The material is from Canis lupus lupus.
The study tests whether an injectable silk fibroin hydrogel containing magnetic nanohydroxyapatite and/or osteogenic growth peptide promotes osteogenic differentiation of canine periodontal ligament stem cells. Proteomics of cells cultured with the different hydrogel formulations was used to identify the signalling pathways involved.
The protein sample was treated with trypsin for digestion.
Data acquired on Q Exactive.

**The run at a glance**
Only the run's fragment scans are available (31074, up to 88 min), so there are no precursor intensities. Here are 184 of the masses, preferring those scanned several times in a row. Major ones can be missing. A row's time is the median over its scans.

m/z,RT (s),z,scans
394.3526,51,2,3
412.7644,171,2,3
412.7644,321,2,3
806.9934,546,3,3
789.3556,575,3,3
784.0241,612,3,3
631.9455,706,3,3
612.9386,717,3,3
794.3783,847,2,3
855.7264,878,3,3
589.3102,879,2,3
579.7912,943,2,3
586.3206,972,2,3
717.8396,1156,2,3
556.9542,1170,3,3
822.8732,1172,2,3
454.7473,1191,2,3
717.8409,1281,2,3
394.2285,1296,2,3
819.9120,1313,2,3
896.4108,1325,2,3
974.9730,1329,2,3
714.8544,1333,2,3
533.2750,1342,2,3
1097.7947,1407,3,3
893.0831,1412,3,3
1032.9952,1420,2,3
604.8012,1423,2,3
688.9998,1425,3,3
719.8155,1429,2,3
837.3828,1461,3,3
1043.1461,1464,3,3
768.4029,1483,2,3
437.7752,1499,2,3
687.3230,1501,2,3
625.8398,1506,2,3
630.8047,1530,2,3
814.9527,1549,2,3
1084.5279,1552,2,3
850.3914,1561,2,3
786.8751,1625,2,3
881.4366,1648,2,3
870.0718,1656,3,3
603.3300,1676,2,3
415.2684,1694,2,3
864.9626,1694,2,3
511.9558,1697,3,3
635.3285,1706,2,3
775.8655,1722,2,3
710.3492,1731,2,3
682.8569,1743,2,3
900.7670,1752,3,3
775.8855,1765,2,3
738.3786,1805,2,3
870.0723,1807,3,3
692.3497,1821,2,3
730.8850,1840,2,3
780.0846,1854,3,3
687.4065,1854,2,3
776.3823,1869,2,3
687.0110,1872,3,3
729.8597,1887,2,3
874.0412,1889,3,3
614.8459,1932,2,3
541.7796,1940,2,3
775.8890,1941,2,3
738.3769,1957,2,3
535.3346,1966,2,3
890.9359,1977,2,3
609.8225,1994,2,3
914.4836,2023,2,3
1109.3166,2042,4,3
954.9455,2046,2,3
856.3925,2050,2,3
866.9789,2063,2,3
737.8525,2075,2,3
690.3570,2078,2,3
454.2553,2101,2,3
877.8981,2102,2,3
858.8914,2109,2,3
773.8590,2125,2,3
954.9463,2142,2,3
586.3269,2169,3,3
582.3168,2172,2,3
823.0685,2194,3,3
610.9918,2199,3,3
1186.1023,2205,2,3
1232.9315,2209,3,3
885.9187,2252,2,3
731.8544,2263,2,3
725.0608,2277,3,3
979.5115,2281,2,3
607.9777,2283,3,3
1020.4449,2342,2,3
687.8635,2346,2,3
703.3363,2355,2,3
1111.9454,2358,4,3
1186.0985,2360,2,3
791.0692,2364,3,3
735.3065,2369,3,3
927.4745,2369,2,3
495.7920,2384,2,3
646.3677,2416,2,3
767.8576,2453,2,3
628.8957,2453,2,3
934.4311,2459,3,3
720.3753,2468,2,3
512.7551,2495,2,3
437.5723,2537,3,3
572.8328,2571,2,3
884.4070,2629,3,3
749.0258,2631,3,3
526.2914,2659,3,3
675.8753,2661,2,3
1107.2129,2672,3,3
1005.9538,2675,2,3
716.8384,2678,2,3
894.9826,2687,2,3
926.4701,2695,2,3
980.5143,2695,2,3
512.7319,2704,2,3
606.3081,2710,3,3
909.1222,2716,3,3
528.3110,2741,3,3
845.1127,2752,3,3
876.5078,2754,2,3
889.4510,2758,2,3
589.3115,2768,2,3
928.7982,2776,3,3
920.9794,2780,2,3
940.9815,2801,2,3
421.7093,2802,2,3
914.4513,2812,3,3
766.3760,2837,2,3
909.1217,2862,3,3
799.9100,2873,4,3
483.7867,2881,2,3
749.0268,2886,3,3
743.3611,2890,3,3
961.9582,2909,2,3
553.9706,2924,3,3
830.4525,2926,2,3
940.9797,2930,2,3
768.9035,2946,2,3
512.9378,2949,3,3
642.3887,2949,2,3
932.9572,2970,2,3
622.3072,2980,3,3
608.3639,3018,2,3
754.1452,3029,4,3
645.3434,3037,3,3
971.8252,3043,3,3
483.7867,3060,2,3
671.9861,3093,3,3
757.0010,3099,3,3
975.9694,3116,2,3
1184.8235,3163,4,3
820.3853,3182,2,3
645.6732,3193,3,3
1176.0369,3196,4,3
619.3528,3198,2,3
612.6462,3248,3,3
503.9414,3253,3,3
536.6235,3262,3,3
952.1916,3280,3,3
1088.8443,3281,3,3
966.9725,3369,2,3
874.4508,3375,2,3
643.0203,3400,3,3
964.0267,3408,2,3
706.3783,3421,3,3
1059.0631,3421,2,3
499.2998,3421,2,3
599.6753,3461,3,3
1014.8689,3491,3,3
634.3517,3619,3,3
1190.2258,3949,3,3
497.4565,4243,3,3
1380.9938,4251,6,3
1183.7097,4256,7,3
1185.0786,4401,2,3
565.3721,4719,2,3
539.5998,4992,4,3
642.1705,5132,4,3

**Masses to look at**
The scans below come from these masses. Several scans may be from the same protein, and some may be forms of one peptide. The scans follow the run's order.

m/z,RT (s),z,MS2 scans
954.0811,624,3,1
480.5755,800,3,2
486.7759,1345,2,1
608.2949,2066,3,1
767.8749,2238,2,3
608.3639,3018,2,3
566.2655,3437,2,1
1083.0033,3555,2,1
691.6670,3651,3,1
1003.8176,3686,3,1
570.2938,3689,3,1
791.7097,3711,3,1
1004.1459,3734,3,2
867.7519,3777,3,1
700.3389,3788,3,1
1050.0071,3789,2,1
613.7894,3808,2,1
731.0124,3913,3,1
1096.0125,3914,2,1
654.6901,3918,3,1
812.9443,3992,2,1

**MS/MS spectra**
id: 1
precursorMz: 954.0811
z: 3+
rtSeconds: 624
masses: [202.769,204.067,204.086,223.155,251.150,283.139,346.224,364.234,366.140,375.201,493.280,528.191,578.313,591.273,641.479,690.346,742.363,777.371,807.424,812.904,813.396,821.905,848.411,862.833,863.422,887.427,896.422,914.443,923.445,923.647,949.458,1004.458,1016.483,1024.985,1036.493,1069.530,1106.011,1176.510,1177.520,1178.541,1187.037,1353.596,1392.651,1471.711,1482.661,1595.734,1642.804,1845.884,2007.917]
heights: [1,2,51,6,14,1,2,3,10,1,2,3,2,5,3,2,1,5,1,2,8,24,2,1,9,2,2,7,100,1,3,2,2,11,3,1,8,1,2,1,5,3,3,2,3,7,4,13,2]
Assignment: HLLEN(HexNAc2Hex5)STASVSEAER as its M+1 isotope
Match probability: 90%
Protein: Endothelin-converting enzyme 1 (ECE1, A0A8C0Q530)
Labelled peaks: 375.201 y3, 591.273 y5, 690.346 y6, 777.371 y7, 848.411 y8, 949.458 y9, 1036.493 y10, 1392.651 y13, 251.150 b2, 364.234 b3, 493.280 b4, 346.224 b3-H2O, 223.155 a2, 204.086 ox HexNAc, 366.140 ox HexHexNAc, 528.191 ox Hex2HexNAc, 821.905 Y0²⁺, 923.445 Y1²⁺, 1024.985 Y2²⁺, 1106.011 Y3²⁺, 1187.037 Y4²⁺, 1642.804 Y0, 1845.884 Y1

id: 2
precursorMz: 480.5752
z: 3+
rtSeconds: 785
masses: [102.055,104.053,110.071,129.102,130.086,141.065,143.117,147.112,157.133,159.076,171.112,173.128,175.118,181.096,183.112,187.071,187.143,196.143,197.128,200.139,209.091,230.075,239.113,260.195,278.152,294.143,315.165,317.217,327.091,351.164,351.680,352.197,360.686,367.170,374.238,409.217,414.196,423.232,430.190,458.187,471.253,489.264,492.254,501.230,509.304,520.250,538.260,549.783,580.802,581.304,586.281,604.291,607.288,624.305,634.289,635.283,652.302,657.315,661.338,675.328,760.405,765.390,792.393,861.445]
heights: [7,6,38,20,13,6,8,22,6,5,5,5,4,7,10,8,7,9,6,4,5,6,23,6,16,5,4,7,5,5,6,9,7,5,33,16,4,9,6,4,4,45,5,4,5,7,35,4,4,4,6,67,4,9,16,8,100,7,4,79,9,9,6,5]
Assignment: HTLGENIADN(deam)GGLK
Match probability: 99%
Protein: Endothelin-converting enzyme 1 (ECE1, A0A8C0Q530)
Labelled peaks: 147.112 y1, 260.195 y2, 317.217 y3, 374.238 y4, 489.264 y5, 604.291 y6, 675.328 y7, 239.113 b2, 352.197 b3, 409.217 b4, 538.260 b5, 652.302 b6, 765.390 b7, 129.102 y1-H2O, 130.086 y1-NH3, 586.281 y6-H2O, 657.315 y7-H2O, 520.250 b5-H2O, 634.289 b6-H2O, 624.305 a6, 143.117 int(LG-CO), 159.076 int(GE-CO), 171.112 int(LG), 187.071 int(GE), 230.075 int(N(deam)GG), 414.196 int(LGEN), 102.055 immonium E, 110.071 immonium H

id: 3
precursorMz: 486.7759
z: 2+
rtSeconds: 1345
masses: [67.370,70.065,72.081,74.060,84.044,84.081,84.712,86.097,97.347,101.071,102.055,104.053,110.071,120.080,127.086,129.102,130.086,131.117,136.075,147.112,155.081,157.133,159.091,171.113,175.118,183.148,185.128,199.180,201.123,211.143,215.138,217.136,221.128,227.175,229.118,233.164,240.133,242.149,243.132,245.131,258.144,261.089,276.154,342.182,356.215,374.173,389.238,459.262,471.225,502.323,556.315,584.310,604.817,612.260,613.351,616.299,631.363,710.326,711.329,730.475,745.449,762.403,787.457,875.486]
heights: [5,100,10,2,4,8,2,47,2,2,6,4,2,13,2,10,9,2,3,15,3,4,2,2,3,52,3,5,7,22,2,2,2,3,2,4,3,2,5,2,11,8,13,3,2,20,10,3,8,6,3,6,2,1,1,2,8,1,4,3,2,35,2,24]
Assignment: PLMELIEK
Match probability: 99%
Protein: Endothelin-converting enzyme 1 (ECE1, A0A8C0Q530)
Labelled peaks: 147.112 y1, 276.154 y2, 389.238 y3, 502.323 y4, 631.363 y5, 762.403 y6, 875.486 y7, 211.143 b2, 342.182 b3, 471.225 b4, 584.310 b5, 129.102 y1-H2O, 130.086 y1-NH3, 258.144 y2-H2O, 613.351 y5-H2O, 183.148 a2, 556.315 a5, 199.180 int(LI-CO), 215.138 int(EL-CO), 217.136 int(LM-CO), 227.175 int(LI), 243.132 int(EL), 245.131 int(LM), 261.089 int(ME), 356.215 int(ELI), 374.173 int(LME), 70.065 immonium P, 84.044 immonium E-H2O, 84.081 immonium K-NH3, 86.097 immonium L/I, 102.055 immonium E, 104.053 immonium M

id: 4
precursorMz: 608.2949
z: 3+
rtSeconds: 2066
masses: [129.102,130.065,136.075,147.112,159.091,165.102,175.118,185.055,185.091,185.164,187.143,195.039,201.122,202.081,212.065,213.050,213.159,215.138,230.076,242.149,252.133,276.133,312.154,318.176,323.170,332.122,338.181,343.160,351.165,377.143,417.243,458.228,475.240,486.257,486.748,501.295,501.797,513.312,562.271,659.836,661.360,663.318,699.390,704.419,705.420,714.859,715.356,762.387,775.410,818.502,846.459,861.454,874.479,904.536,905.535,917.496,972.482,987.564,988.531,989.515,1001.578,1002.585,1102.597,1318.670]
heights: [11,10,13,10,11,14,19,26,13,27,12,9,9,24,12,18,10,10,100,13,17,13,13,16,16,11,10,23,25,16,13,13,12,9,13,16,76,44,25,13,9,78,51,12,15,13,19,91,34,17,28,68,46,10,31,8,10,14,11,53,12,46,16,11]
Assignment: DNFQDTLQVVTSHYR
Match probability: 99%
Protein: Endothelin-converting enzyme 1 (ECE1, A0A8C0Q530)
Labelled peaks: 175.118 y1, 338.181 y2, 475.240 y3, 562.271 y4, 663.318 y5, 762.387 y6, 861.454 y7, 989.515 y8, 1102.597 y9, 1318.670 y11, 659.836 y11²⁺, 230.076 b2, 377.143 b3, 972.482 y8-NH3, 486.257 y8-H2O²⁺, 486.748 y8-NH3²⁺, 714.859 y12-H2O²⁺, 715.356 y12-NH3²⁺, 212.065 b2-H2O, 213.050 b2-NH3, 202.081 a2, 187.143 int(TL-CO), 201.122 int(VT), 215.138 int(TL), 242.149 int(LQ), 276.133 int(FQ), 136.075 immonium Y
Another precursor seems to contribute: NDIVNMLVGNK (2+), giving 147.112 y1, 318.176 y3, 343.160 b3, 417.243 y4, 775.410 y7, 874.479 y8, 987.564 y9

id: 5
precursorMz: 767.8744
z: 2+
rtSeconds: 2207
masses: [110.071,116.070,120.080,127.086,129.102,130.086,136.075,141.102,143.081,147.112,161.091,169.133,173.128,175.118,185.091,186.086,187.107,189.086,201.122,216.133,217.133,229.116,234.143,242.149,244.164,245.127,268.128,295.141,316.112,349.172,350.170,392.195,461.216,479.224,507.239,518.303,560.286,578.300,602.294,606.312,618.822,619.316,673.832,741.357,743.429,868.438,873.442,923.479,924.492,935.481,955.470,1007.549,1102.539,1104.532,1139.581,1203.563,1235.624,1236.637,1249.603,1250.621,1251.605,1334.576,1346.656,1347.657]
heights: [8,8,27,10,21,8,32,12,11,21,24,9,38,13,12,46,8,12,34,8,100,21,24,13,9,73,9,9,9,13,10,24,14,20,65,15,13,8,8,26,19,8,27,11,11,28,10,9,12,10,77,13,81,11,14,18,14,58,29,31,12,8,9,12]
Assignment: TSPFFSVYVSADSK
Match probability: 99%
Protein: Endothelin-converting enzyme 1 (ECE1, A0A8C0Q530)
Labelled peaks: 147.112 y1, 234.143 y2, 349.172 y3, 507.239 y5, 606.312 y6, 868.438 y8, 955.470 y9, 1102.539 y10, 1249.603 y11, 1346.656 y12, 673.832 y12²⁺, 189.086 b2, 129.102 y1-H2O, 130.086 y1-NH3, 216.133 y2-H2O, 268.128 b3-H2O, 161.091 a2, 350.170 int(SVY), 392.195 int(PFF), 479.224 int(SPFF), 741.357 int(PFFSVY), 120.080 immonium F, 136.075 immonium Y, 1347.657 y12 M+1

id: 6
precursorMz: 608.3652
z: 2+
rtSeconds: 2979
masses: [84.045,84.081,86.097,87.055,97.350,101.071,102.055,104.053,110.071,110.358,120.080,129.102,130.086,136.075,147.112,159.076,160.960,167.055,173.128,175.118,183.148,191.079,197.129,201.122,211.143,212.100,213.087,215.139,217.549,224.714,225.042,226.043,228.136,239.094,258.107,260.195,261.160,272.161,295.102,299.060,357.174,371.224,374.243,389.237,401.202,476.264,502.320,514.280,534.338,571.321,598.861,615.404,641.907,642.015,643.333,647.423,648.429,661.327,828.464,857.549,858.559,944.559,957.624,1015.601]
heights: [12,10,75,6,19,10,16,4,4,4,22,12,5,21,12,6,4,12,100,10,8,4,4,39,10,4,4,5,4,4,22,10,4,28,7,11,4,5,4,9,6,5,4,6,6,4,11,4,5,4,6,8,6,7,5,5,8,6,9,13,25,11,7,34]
Assignment: SIASEIILEIK
Match probability: 99%
Protein: Endothelin-converting enzyme 1 (ECE1, A0A8C0Q530)
Labelled peaks: 147.112 y1, 260.195 y2, 389.237 y3, 502.320 y4, 615.404 y5, 944.559 y8, 1015.601 y9, 201.122 b2, 272.161 b3, 129.102 y1-H2O, 130.086 y1-NH3, 371.224 y3-H2O, 173.128 a2, 159.076 int(AS), 401.202 int(IASE), 84.045 immonium E-H2O, 84.081 immonium K-NH3, 86.097 immonium L/I, 102.055 immonium E

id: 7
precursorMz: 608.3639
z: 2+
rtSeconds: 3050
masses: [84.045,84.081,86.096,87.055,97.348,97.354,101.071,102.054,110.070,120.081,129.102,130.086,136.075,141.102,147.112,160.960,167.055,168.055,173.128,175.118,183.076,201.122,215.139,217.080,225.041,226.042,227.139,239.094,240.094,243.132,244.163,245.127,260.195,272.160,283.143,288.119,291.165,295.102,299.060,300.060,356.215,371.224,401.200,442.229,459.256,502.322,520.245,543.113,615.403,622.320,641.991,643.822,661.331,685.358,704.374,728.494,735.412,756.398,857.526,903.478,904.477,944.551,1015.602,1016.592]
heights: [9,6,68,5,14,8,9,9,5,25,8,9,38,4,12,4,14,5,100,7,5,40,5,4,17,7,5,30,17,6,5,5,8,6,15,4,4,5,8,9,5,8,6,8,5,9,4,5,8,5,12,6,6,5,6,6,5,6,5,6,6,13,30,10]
The same precursor as scan 6. Recurring here: that scan's b2, b3, y1, y2, y4, y5, y8 and y9.
Assignment: SIASEIILEIK
Match probability: 99%
Protein: Endothelin-converting enzyme 1 (ECE1, A0A8C0Q530)
Labelled peaks: 147.112 y1, 260.195 y2, 502.322 y4, 615.403 y5, 728.494 y6, 857.526 y7, 944.551 y8, 1015.602 y9, 201.122 b2, 272.160 b3, 129.102 y1-H2O, 130.086 y1-NH3, 371.224 y3-H2O, 173.128 a2, 244.163 a3, 215.139 int(EI-CO), 217.080 int(SE), 243.132 int(EI), 288.119 int(ASE), 356.215 int(EII), 401.200 int(IASE), 84.045 immonium E-H2O, 84.081 immonium K-NH3, 86.096 immonium L/I, 102.054 immonium E

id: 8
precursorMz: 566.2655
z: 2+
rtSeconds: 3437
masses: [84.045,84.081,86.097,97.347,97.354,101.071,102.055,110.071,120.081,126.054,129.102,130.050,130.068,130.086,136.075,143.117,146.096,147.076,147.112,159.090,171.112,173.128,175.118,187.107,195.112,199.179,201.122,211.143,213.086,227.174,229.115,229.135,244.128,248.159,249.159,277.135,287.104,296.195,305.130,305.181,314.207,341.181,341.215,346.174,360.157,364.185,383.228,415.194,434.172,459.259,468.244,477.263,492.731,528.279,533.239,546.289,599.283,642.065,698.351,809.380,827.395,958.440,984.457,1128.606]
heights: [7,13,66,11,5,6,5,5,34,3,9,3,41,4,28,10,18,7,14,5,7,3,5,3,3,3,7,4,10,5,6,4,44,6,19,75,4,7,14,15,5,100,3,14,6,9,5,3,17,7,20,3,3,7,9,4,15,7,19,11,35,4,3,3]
Assignment: (+26)-FMEVMYGTK
Match probability: 85%
Protein: Endothelin-converting enzyme 1 (ECE1, A0A8C0Q530)
Labelled peaks: 147.112 y1, 248.159 y2, 305.181 y3, 468.244 y4, 599.283 y5, 698.351 y6, 827.395 y7, 958.440 y8, 305.130 b2, 434.172 b3, 533.239 b4, 129.102 y1-H2O, 130.086 y1-NH3, 809.380 y7-H2O, 146.096 a1, 277.135 a2, 360.157 int(MEV), 84.045 immonium E-H2O, 84.081 immonium K-NH3, 102.055 immonium E, 120.081 immonium F, 136.075 immonium Y

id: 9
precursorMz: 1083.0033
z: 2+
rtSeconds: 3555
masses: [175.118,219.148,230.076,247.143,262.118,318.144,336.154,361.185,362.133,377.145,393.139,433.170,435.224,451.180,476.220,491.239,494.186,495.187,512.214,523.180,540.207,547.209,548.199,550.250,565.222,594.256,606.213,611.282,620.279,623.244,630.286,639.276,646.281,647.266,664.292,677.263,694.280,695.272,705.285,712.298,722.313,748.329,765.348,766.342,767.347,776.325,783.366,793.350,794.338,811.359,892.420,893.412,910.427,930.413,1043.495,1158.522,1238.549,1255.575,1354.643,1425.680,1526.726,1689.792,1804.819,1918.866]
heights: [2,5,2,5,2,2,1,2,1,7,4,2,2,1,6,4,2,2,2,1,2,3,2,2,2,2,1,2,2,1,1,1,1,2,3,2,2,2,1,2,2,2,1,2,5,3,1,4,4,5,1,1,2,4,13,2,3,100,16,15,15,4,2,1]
Assignment: VFNDYTAVPDLYFENAMR
Match probability: 99%
Protein: Endothelin-converting enzyme 1 (ECE1, A0A8C0Q530)
Labelled peaks: 175.118 y1, 491.239 y4, 620.279 y5, 767.347 y6, 930.413 y7, 1043.495 y8, 1158.522 y9, 1255.575 y10, 1354.643 y11, 1425.680 y12, 1526.726 y13, 1689.792 y14, 1804.819 y15, 1918.866 y16, 247.143 b2, 361.185 b3, 639.276 b5, 811.359 b7, 910.427 b8, 1238.549 y10-NH3, 722.313 b6-H2O, 793.350 b7-H2O, 794.338 b7-NH3, 892.420 b8-H2O, 219.148 a2, 611.282 a5, 783.366 a7, 230.076 int(ND), 262.118 int(FN), 318.144 int(YTA-H2O), 336.154 int(YTA), 377.145 int(FND), 393.139 int(NDY), 435.224 int(YTAV), 451.180 int(DYTA), 494.186 int(NDYT), 540.207 int(FNDY), 765.348 int(PDLYFE)

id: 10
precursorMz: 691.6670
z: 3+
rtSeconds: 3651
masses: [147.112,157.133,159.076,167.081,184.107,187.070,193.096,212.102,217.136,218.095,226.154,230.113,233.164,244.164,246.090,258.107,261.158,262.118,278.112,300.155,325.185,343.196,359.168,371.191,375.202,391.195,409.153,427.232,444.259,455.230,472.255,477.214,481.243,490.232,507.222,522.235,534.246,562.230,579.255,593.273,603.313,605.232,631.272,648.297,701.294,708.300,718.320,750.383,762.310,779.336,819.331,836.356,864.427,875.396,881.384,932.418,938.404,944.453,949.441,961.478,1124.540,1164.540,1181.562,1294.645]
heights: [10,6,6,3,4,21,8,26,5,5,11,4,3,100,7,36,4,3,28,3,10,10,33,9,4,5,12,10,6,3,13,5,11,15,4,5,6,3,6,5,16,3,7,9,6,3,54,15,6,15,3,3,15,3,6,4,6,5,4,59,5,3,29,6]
Assignment: ADAIYNMIGYPNFIMDPK
Match probability: 98%
Protein: Endothelin-converting enzyme 1 (ECE1, A0A8C0Q530)
Labelled peaks: 147.112 y1, 244.164 y2, 490.232 y4, 603.313 y5, 750.383 y6, 864.427 y7, 961.478 y8, 481.243 y8²⁺, 1124.540 y9, 1181.562 y10, 1294.645 y11, 187.070 b2, 258.107 b3, 371.191 b4, 648.297 b6, 779.336 b7, 949.441 b9, 226.154 y2-H2O, 944.453 y8-NH3, 1164.540 y10-NH3, 631.272 b6-NH3, 762.310 b7-NH3, 875.396 b8-NH3, 932.418 b9-NH3, 159.076 a2, 230.113 a3, 343.196 a4, 184.107 int(PN-CO), 212.102 int(PN), 218.095 int(NM-CO), 233.164 int(FI-CO), 246.090 int(NM), 261.158 int(FI), 262.118 int(NF), 278.112 int(YN), 300.155 int(DAI), 359.168 int(PNF), 375.202 int(NFI), 391.195 int(IYN), 409.153 int(YNM), 472.255 int(PNFI), 507.222 int(FIMD), 522.235 int(IYNM), 718.320 int(PNFIMD)

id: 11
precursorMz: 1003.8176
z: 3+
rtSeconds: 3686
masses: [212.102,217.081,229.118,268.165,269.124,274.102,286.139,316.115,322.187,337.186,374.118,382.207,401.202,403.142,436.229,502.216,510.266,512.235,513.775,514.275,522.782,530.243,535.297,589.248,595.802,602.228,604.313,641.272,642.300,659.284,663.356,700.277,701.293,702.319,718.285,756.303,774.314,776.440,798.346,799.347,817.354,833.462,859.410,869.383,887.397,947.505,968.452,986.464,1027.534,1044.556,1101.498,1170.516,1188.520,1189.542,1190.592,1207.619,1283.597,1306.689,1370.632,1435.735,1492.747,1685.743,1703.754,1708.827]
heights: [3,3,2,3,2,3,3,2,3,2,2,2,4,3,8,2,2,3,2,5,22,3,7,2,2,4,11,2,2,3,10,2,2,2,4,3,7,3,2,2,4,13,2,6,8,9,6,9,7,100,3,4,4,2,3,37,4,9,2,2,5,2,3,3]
Assignment: ATLDEEDLVDSLSEGEVYPNGLQVNFR
Match probability: 99%
Protein: Endothelin-converting enzyme 1 (ECE1, A0A8C0Q530)
Labelled peaks: 322.187 y2, 436.229 y3, 535.297 y4, 663.356 y5, 776.440 y6, 833.462 y7, 947.505 y8, 1044.556 y9, 522.782 y9²⁺, 1207.619 y10, 604.313 y10²⁺, 1306.689 y11, 1435.735 y12, 1492.747 y13, 1708.827 y15, 401.202 b4, 530.243 b5, 659.284 b6, 774.314 b7, 887.397 b8, 986.464 b9, 1101.498 b10, 1188.520 b11, 1703.754 b16, 1027.534 y9-NH3, 1190.592 y10-NH3, 595.802 y10-NH3²⁺, 268.165 b3-H2O, 512.235 b5-H2O, 641.272 b6-H2O, 756.303 b7-H2O, 869.383 b8-H2O, 968.452 b9-H2O, 1170.516 b11-H2O, 1283.597 b12-H2O, 1370.632 b13-H2O, 1685.743 b16-H2O, 212.102 int(PN), 217.081 int(SE), 229.118 int(LD), 269.124 int(PNG), 274.102 int(SEG), 286.139 int(GEV), 316.115 int(EGE), 374.118 int(DEE), 382.207 int(PNGL), 403.142 int(SEGE), 510.266 int(PNGLQ)

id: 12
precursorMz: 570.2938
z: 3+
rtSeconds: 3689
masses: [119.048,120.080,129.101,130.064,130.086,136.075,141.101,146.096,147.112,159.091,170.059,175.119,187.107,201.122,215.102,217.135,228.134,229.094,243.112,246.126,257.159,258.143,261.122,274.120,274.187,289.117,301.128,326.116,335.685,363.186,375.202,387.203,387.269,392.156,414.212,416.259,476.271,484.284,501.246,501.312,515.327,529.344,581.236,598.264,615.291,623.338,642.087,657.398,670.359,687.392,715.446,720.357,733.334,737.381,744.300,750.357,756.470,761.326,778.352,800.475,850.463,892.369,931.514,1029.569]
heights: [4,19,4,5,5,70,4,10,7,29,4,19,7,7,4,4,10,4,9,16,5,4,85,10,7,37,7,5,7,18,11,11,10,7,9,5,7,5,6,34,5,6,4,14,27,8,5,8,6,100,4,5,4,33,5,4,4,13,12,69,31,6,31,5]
Assignment: C(cam)LLNNYMIWNLVR
Match probability: 99%
Protein: Endothelin-converting enzyme 1 (ECE1, A0A8C0Q530)
Labelled peaks: 175.119 y1, 274.187 y2, 387.269 y3, 501.312 y4, 687.392 y5, 800.475 y6, 931.514 y7, 274.120 b2, 387.203 b3, 501.246 b4, 615.291 b5, 778.352 b6, 257.159 y2-NH3, 484.284 y4-NH3, 670.359 y5-NH3, 335.685 y5-NH3²⁺, 598.264 b5-NH3, 761.326 b6-NH3, 892.369 b7-NH3, 246.126 a2, 750.357 a6, 228.134 int(LN), 229.094 int(NN), 301.128 int(WN), 392.156 int(NNY), 414.212 int(IWN), 136.075 immonium Y, 159.091 immonium W
Another precursor seems to contribute: DVLSGPLDSAVQLAGLR (3+), giving 215.102 b2, 416.259 y4, 529.344 y5, 657.398 y6, 756.470 y7, 1029.569 y10

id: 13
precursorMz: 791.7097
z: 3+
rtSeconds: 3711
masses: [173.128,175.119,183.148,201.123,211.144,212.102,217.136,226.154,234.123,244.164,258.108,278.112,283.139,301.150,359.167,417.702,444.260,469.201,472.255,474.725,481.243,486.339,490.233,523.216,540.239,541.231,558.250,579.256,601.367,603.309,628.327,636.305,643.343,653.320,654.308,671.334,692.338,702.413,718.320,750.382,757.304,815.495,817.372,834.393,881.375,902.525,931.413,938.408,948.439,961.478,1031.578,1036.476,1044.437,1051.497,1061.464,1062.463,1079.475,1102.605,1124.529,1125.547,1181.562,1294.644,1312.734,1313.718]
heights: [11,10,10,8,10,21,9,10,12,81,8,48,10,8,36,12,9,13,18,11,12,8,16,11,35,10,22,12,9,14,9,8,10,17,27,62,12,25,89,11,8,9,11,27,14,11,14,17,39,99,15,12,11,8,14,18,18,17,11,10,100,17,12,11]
Against scan 10, the neutral mass is about 300.13 Da heavier. Shared peaks include that scan's y2, y4, y5, y6, y8, y8²⁺, y10 and y11. Shifted by that mass: that scan's b4 to 671.334 (b6 here), b6 to 948.439 (b8 here), b7 to 1079.475 (b9 here).
Assignment: (carb)-EKADAIYNMIGYPNFIMDPK
Match probability: 80%
Protein: Endothelin-converting enzyme 1 (ECE1, A0A8C0Q530), if the peptide is right
Labelled peaks: 244.164 y2, 490.233 y4, 603.309 y5, 750.382 y6, 961.478 y8, 481.243 y8²⁺, 1181.562 y10, 1294.644 y11, 301.150 b2, 558.250 b5, 671.334 b6, 834.393 b7, 417.702 b7²⁺, 948.439 b8, 474.725 b8²⁺, 1079.475 b9, 540.239 b9²⁺, 226.154 y2-H2O, 283.139 b2-H2O, 469.201 b4-H2O, 653.320 b6-H2O, 654.308 b6-NH3, 817.372 b7-NH3, 931.413 b8-NH3, 1061.464 b9-H2O, 643.343 a6, 212.102 int(PN), 258.108 int(ADA), 278.112 int(YN), 359.167 int(PNF), 472.255 int(PNFI), 718.320 int(PNFIMD), 1062.463 b9-H2O M+1

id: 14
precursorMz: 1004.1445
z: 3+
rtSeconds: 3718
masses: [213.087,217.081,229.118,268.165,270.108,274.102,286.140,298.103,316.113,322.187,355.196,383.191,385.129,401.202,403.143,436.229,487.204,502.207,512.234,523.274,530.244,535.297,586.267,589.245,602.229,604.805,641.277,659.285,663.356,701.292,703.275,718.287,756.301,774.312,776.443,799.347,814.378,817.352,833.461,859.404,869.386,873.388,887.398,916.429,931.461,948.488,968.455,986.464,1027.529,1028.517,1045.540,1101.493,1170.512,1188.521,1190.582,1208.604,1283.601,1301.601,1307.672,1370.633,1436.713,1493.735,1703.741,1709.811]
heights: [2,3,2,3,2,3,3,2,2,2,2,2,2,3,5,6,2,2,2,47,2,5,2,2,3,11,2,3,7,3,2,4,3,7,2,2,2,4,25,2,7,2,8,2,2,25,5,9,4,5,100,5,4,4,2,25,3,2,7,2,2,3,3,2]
Compared with scan 11, the neutral mass is about 0.98 Da heavier. Shared peaks include that scan's b11, b16, y2, y3, y4, y5, y6 and y7. Moved by the same mass, divided by the ion's charge: scan 11's y8 to 948.488, y9 to 1045.540, y9²⁺ to 523.274, y10 to 1208.604, y10²⁺ to 604.805.
Assignment: ATLDEEDLVDSLSEGEVYPN(deam)GLQVNFR
Match probability: 99%
Protein: Endothelin-converting enzyme 1 (ECE1, A0A8C0Q530)
Labelled peaks: 322.187 y2, 436.229 y3, 535.297 y4, 663.356 y5, 776.443 y6, 833.461 y7, 948.488 y8, 1045.540 y9, 523.274 y9²⁺, 1208.604 y10, 604.805 y10²⁺, 1307.672 y11, 1436.713 y12, 1493.735 y13, 1709.811 y15, 401.202 b4, 530.244 b5, 659.285 b6, 774.312 b7, 887.398 b8, 986.464 b9, 1101.493 b10, 1188.521 b11, 1301.601 b12, 1703.741 b16, 931.461 y8-NH3, 1028.517 y9-NH3, 268.165 b3-H2O, 383.191 b4-H2O, 512.234 b5-H2O, 641.277 b6-H2O, 756.301 b7-H2O, 869.386 b8-H2O, 968.455 b9-H2O, 1170.512 b11-H2O, 1283.601 b12-H2O, 1370.633 b13-H2O, 859.404 a8, 213.087 int(PN(deam)), 217.081 int(SE), 229.118 int(LD), 270.108 int(PN(deam)G), 274.102 int(SEG), 286.140 int(GEV), 298.103 int(EGE-H2O), 316.113 int(EGE), 403.143 int(SEGE), 487.204 int(LDEE)

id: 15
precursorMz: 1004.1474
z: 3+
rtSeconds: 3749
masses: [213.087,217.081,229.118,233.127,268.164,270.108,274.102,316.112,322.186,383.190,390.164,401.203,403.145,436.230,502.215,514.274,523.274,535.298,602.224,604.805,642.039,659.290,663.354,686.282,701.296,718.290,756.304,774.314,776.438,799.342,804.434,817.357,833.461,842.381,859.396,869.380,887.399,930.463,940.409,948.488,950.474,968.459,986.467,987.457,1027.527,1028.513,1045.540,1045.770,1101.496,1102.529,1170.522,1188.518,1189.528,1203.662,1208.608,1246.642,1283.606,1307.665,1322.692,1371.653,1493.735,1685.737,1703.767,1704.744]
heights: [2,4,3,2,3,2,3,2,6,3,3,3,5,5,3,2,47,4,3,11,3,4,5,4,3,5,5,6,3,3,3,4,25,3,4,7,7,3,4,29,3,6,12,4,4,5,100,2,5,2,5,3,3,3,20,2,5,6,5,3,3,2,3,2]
The same precursor as scan 14. Recurring here: scan 14's y7, y8, y9, y9²⁺, y10, y10²⁺, y11 and y13.
Assignment: ATLDEEDLVDSLSEGEVYPN(deam)GLQVNFR
Match probability: 99%
Protein: Endothelin-converting enzyme 1 (ECE1, A0A8C0Q530)
Labelled peaks: 322.186 y2, 436.230 y3, 535.298 y4, 663.354 y5, 776.438 y6, 833.461 y7, 948.488 y8, 1045.540 y9, 523.274 y9²⁺, 1208.608 y10, 604.805 y10²⁺, 1307.665 y11, 1493.735 y13, 401.203 b4, 659.290 b6, 774.314 b7, 887.399 b8, 986.467 b9, 1101.496 b10, 1188.518 b11, 1703.767 b16, 1028.513 y9-NH3, 268.164 b3-H2O, 383.190 b4-H2O, 756.304 b7-H2O, 869.380 b8-H2O, 968.459 b9-H2O, 1170.522 b11-H2O, 1283.606 b12-H2O, 1685.737 b16-H2O, 213.087 int(PN(deam)), 217.081 int(SE), 229.118 int(LD), 270.108 int(PN(deam)G), 274.102 int(SEG), 316.112 int(EGE), 403.145 int(SEGE), 1189.528 b11 M+1

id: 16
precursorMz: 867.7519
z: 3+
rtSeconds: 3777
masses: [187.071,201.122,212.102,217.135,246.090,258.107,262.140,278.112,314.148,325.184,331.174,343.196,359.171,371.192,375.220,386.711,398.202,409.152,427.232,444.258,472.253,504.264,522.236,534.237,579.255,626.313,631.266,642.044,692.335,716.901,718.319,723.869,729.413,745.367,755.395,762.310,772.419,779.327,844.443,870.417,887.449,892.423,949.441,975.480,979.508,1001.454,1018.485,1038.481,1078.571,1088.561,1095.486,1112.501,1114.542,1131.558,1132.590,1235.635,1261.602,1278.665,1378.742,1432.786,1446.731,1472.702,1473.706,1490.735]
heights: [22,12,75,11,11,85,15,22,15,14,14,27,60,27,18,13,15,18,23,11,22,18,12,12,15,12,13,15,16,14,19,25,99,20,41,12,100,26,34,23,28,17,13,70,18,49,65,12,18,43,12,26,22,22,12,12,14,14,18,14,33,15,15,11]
Relative to scan 10, the neutral mass is about 528.25 Da heavier. The peaks in common include that scan's b2, b3, b4, b7 and b9. Moved by the same mass, divided by the ion's charge: scan 10's y2 to 772.419 (y6 here), y4 to 1018.485 (y8 here), y5 to 1131.558 (y9 here), y8²⁺ to 745.367 (y12²⁺ here).
Assignment: ADAIYNMIGYPNFIMDPK(carb)ELDK
Match probability: 90%
Protein: Endothelin-converting enzyme 1 (ECE1, A0A8C0Q530)
Labelled peaks: 262.140 y2, 375.220 y3, 504.264 y4, 772.419 y6, 386.711 y6²⁺, 887.449 y7, 1018.485 y8, 1131.558 y9, 745.367 y12²⁺, 187.071 b2, 258.107 b3, 371.192 b4, 779.327 b7, 892.423 b8, 949.441 b9, 1112.501 b10, 755.395 y6-NH3, 870.417 y7-NH3, 1001.454 y8-NH3, 1114.542 y9-NH3, 1261.602 y10-NH3, 1472.702 y12-NH3, 631.266 b6-NH3, 762.310 b7-NH3, 1095.486 b10-NH3, 343.196 a4, 212.102 int(PN), 246.090 int(NM), 278.112 int(YN), 359.171 int(NMI), 398.202 int(PK(carb)E), 409.152 int(YNM), 472.253 int(PNFI), 522.236 int(IYNM), 626.313 int(PK(carb)ELD), 718.319 int(PNFIMD), 1473.706 y12-NH3 M+1

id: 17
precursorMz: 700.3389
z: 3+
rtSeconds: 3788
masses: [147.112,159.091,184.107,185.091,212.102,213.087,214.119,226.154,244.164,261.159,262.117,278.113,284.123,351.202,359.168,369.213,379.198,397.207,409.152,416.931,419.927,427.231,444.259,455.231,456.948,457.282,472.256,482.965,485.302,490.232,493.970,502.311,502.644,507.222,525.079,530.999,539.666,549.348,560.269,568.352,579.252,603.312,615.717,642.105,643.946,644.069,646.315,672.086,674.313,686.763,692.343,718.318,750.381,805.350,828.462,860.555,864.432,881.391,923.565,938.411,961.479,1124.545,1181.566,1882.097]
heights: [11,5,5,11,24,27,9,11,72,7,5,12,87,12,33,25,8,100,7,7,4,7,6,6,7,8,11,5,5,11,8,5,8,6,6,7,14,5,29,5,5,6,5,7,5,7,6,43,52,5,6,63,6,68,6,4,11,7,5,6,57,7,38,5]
Compared with scan 10, this peptide measures about 26.02 Da heavier. Shared peaks include that scan's y2, y4, y5, y6, y7, y8, y9 and y10. Moved by the same mass: that scan's b2 to 213.087, b3 to 284.123, b4 to 397.207, b6 to 674.313, b7 to 805.350.
Assignment: (+26)-ADAIYNMIGYPNFIMDPK
Match probability: 90%
Protein: Endothelin-converting enzyme 1 (ECE1, A0A8C0Q530)
Labelled peaks: 147.112 y1, 244.164 y2, 490.232 y4, 603.312 y5, 750.381 y6, 864.432 y7, 961.479 y8, 1124.545 y9, 1181.566 y10, 213.087 b2, 284.123 b3, 397.207 b4, 560.269 b5, 674.313 b6, 805.350 b7, 226.154 y2-H2O, 379.198 b4-H2O, 185.091 a2, 369.213 a4, 646.315 a6, 184.107 int(PN-CO), 212.102 int(PN), 261.159 int(FI), 262.117 int(NF), 278.113 int(YN), 359.168 int(PNF), 409.152 int(YNM), 472.256 int(PNFI), 507.222 int(FIMD), 718.318 int(PNFIMD)

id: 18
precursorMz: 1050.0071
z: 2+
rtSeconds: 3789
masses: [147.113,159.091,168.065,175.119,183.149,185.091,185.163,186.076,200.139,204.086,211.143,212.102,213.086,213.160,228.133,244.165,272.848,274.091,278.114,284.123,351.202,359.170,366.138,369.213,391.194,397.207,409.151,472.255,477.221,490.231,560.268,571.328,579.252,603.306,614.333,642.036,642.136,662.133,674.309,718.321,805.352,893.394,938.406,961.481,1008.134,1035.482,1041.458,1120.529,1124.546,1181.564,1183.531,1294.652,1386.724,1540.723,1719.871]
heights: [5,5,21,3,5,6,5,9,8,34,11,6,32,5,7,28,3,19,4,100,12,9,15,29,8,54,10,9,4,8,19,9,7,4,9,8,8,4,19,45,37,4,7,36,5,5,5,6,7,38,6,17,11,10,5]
Same neutral mass as scan 17, at another charge and at about the same time. The peaks in common include that scan's b6, b7, y1, y2, y4, y8, y9 and y10.
Assignment: (+26)-ADAIYNMIGYPNFIMDPK
Match probability: 90%
Protein: Endothelin-converting enzyme 1 (ECE1, A0A8C0Q530)
Labelled peaks: 147.113 y1, 244.165 y2, 490.231 y4, 961.481 y8, 1124.546 y9, 1181.564 y10, 1294.652 y11, 213.086 b2, 284.123 b3, 397.207 b4, 560.268 b5, 674.309 b6, 805.352 b7, 185.091 a2, 369.213 a4, 212.102 int(PN), 278.114 int(YN), 359.170 int(PNF), 391.194 int(IYN), 409.151 int(YNM), 472.255 int(PNFI), 718.321 int(PNFIMD)

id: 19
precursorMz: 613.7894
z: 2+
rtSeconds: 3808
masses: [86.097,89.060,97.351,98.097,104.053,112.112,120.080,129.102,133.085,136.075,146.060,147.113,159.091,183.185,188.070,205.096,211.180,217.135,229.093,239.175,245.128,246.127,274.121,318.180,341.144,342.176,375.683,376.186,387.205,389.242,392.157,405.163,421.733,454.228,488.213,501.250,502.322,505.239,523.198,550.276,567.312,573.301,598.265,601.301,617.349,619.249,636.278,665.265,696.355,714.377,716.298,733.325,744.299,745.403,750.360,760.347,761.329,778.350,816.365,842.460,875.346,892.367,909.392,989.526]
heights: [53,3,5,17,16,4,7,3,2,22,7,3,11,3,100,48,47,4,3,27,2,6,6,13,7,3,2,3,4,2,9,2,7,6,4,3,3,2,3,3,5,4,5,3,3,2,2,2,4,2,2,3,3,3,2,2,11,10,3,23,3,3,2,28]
Relative to scan 12, this peptide measures about 482.30 Da lighter. Recurring here: that scan's b2, b3, b4 and b6. Shifted by that mass: scan 12's y5 to 205.096 (y1 here), y6 to 318.180 (y2 here).
Assignment: C(cam)LLNNYMIW
Match probability: 99%
Protein: Endothelin-converting enzyme 1 (ECE1, A0A8C0Q530)
Labelled peaks: 205.096 y1, 318.180 y2, 274.121 b2, 387.205 b3, 501.250 b4, 778.350 b6, 909.392 b7, 598.265 b5-NH3, 760.347 b6-H2O, 761.329 b6-NH3, 892.367 b7-NH3, 246.127 a2, 750.360 a6, 342.176 int(LNN), 392.157 int(NNY), 505.239 int(LNNY), 523.198 int(NNYM), 86.097 immonium L/I, 104.053 immonium M, 136.075 immonium Y, 159.091 immonium W

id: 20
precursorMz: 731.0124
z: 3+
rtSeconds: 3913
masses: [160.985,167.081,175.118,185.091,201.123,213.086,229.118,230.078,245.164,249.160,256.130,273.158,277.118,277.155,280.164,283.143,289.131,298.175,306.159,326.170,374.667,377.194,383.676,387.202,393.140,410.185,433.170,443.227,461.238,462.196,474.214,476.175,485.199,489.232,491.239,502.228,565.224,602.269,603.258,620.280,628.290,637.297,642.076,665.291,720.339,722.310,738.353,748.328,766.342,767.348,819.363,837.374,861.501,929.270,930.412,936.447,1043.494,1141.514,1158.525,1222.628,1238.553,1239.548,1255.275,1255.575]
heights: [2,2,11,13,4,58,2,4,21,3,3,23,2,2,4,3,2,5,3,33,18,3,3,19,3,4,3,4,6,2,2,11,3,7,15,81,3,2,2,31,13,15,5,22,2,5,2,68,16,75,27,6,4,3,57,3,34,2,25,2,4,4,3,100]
Relative to scan 9, this peptide measures about 26.02 Da heavier. Recurring here: scan 9's y1, y4, y5, y6, y7, y8, y9 and y10. Moved by the same mass: that scan's b2 to 273.158, b3 to 387.202, b5 to 665.291, b7 to 837.374, b8 to 936.447.
Assignment: (+26)-VFNDYTAVPDLYFENAMR
Match probability: 90%
Protein: Endothelin-converting enzyme 1 (ECE1, A0A8C0Q530)
Labelled peaks: 175.118 y1, 306.159 y2, 377.194 y3, 491.239 y4, 620.280 y5, 767.348 y6, 930.412 y7, 1043.494 y8, 1158.525 y9, 1255.575 y10, 628.290 y10²⁺, 273.158 b2, 387.202 b3, 502.228 b4, 665.291 b5, 766.342 b6, 837.374 b7, 936.447 b8, 289.131 y2-NH3, 474.214 y4-NH3, 602.269 y5-H2O, 603.258 y5-NH3, 1238.553 y10-NH3, 485.199 b4-NH3, 748.328 b6-H2O, 819.363 b7-H2O, 245.164 a2, 637.297 a5, 185.091 int(PD-CO), 201.123 int(DL-CO), 213.086 int(PD), 229.118 int(DL), 230.078 int(ND), 249.160 int(LY-CO), 277.118 int(FE), 277.155 int(LY), 326.170 int(PDL), 393.140 int(NDY), 462.196 int(FENA), 489.232 int(PDLY), 1239.548 y10-NH3 M+1

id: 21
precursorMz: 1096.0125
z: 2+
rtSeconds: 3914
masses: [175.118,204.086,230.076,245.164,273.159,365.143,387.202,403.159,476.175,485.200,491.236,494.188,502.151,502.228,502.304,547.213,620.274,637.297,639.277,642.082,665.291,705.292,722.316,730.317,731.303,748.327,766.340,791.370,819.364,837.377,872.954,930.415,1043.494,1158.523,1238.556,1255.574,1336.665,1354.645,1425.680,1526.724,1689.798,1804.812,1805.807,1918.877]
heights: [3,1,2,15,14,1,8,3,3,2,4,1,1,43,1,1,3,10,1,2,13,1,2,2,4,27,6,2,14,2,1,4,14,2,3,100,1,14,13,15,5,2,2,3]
The same neutral mass as scan 20, at another charge and at about the same time. Recurring here: that scan's b6, b7, y1, y4, y7, y8, y9 and y10.
Assignment: (+26)-VFNDYTAVPDLYFENAMR
Match probability: 85%
Protein: Endothelin-converting enzyme 1 (ECE1, A0A8C0Q530)
Labelled peaks: 175.118 y1, 491.236 y4, 930.415 y7, 1043.494 y8, 1158.523 y9, 1255.574 y10, 1354.645 y11, 1425.680 y12, 1526.724 y13, 1689.798 y14, 1804.812 y15, 273.159 b2, 387.202 b3, 502.228 b4, 665.291 b5, 766.340 b6, 837.377 b7, 1238.556 y10-NH3, 485.200 b4-NH3, 748.327 b6-H2O, 819.364 b7-H2O, 245.164 a2, 637.297 a5, 230.076 int(ND), 494.188 int(NDYT), 1805.807 y15 M+1

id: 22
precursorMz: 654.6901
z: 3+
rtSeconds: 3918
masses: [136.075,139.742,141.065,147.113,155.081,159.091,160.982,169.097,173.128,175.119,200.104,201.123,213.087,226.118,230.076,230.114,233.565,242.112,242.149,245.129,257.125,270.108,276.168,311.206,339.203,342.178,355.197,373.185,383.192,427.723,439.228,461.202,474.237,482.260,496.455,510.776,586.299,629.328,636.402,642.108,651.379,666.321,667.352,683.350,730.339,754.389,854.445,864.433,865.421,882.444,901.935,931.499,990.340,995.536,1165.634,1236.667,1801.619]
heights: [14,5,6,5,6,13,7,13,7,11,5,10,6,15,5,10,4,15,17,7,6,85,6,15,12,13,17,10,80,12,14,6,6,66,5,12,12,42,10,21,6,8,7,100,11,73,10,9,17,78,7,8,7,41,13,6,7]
Assignment: (+26)-NEIVFPAGILQAPFYTR
Match probability: 90%
Protein: Endothelin-converting enzyme 1 (ECE1, A0A8C0Q530)
Labelled peaks: 175.119 y1, 276.168 y2, 439.228 y3, 586.299 y4, 683.350 y5, 342.178 y5²⁺, 754.389 y6, 882.444 y7, 995.536 y8, 1165.634 y10, 1236.667 y11, 141.065 b1, 270.108 b2, 383.192 b3, 482.260 b4, 629.328 b5, 854.445 b8, 666.321 y5-NH3, 864.433 y7-H2O, 865.421 y7-NH3, 242.112 a2, 355.197 a3, 169.097 int(PA), 200.104 int(QA), 226.118 int(PAG), 242.149 int(LQ), 245.129 int(FP), 339.203 int(PAGI), 373.185 int(FPAG), 136.075 immonium Y

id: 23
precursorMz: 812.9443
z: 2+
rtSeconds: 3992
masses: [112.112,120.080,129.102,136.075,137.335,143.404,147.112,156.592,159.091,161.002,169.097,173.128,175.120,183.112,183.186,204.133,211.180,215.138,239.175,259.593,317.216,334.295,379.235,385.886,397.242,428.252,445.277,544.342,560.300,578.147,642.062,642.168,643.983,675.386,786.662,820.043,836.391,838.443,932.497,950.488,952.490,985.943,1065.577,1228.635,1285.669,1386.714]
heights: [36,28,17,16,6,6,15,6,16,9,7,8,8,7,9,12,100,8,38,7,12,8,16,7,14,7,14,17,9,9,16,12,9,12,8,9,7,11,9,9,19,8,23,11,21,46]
Assignment: (+26)-VLTGYLNYMVQLGK
Match probability: 80%
Protein: Endothelin-converting enzyme 1 (ECE1, A0A8C0Q530), if the peptide is right
Labelled peaks: 147.112 y1, 204.133 y2, 317.216 y3, 445.277 y4, 544.342 y5, 675.386 y6, 838.443 y7, 952.490 y8, 1065.577 y9, 1228.635 y10, 1285.669 y11, 1386.714 y12, 239.175 b2, 397.242 b4, 560.300 b5, 950.488 b8, 129.102 y1-H2O, 428.252 y4-NH3, 379.235 b4-H2O, 932.497 b8-H2O, 211.180 a2, 215.138 int(LT), 136.075 immonium Y

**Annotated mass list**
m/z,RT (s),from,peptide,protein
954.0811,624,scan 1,HLLEN(HexNAc2Hex5)STASVSEAER as its M+1 isotope,ECE1
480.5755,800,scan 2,HTLGENIADN(deam)GGLK,ECE1
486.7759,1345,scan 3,PLMELIEK,ECE1
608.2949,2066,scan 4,DNFQDTLQVVTSHYR,ECE1
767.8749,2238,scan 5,TSPFFSVYVSADSK,ECE1
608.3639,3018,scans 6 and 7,SIASEIILEIK,ECE1
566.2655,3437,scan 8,(+26)-FMEVMYGTK,ECE1
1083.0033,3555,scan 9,VFNDYTAVPDLYFENAMR,ECE1
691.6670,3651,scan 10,ADAIYNMIGYPNFIMDPK,ECE1
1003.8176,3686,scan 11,ATLDEEDLVDSLSEGEVYPNGLQVNFR,ECE1
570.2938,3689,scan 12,C(cam)LLNNYMIWNLVR,ECE1
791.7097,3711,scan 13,(carb)-EKADAIYNMIGYPNFIMDPK (uncertain),"ECE1, if the peptide is right"
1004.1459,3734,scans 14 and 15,ATLDEEDLVDSLSEGEVYPN(deam)GLQVNFR,ECE1
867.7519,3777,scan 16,ADAIYNMIGYPNFIMDPK(carb)ELDK,ECE1
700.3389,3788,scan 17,(+26)-ADAIYNMIGYPNFIMDPK,ECE1
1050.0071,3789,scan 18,(+26)-ADAIYNMIGYPNFIMDPK,ECE1
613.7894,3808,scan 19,C(cam)LLNNYMIW,ECE1
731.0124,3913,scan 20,(+26)-VFNDYTAVPDLYFENAMR,ECE1
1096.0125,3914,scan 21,(+26)-VFNDYTAVPDLYFENAMR,ECE1
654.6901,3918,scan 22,(+26)-NEIVFPAGILQAPFYTR,ECE1
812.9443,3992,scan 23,(+26)-VLTGYLNYMVQLGK (uncertain),"ECE1, if the peptide is right"

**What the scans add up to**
- Scans 1, 2, 3, 4, 5, 6, 7, 8, 9, 10, 11, 12, 14, 15, 16, 17, 18, 19, 20, 21 and 22: 14 peptides of Endothelin-converting enzyme 1 (ECE1, A0A8C0Q530). These scans cover residues 98-124, 236-250, 272-279, 292-320, 462-474, 491-499, 536-546, 571-610, 648-664 and 737-750 of its 844 residues. Scans 13 and 23 may belong here too.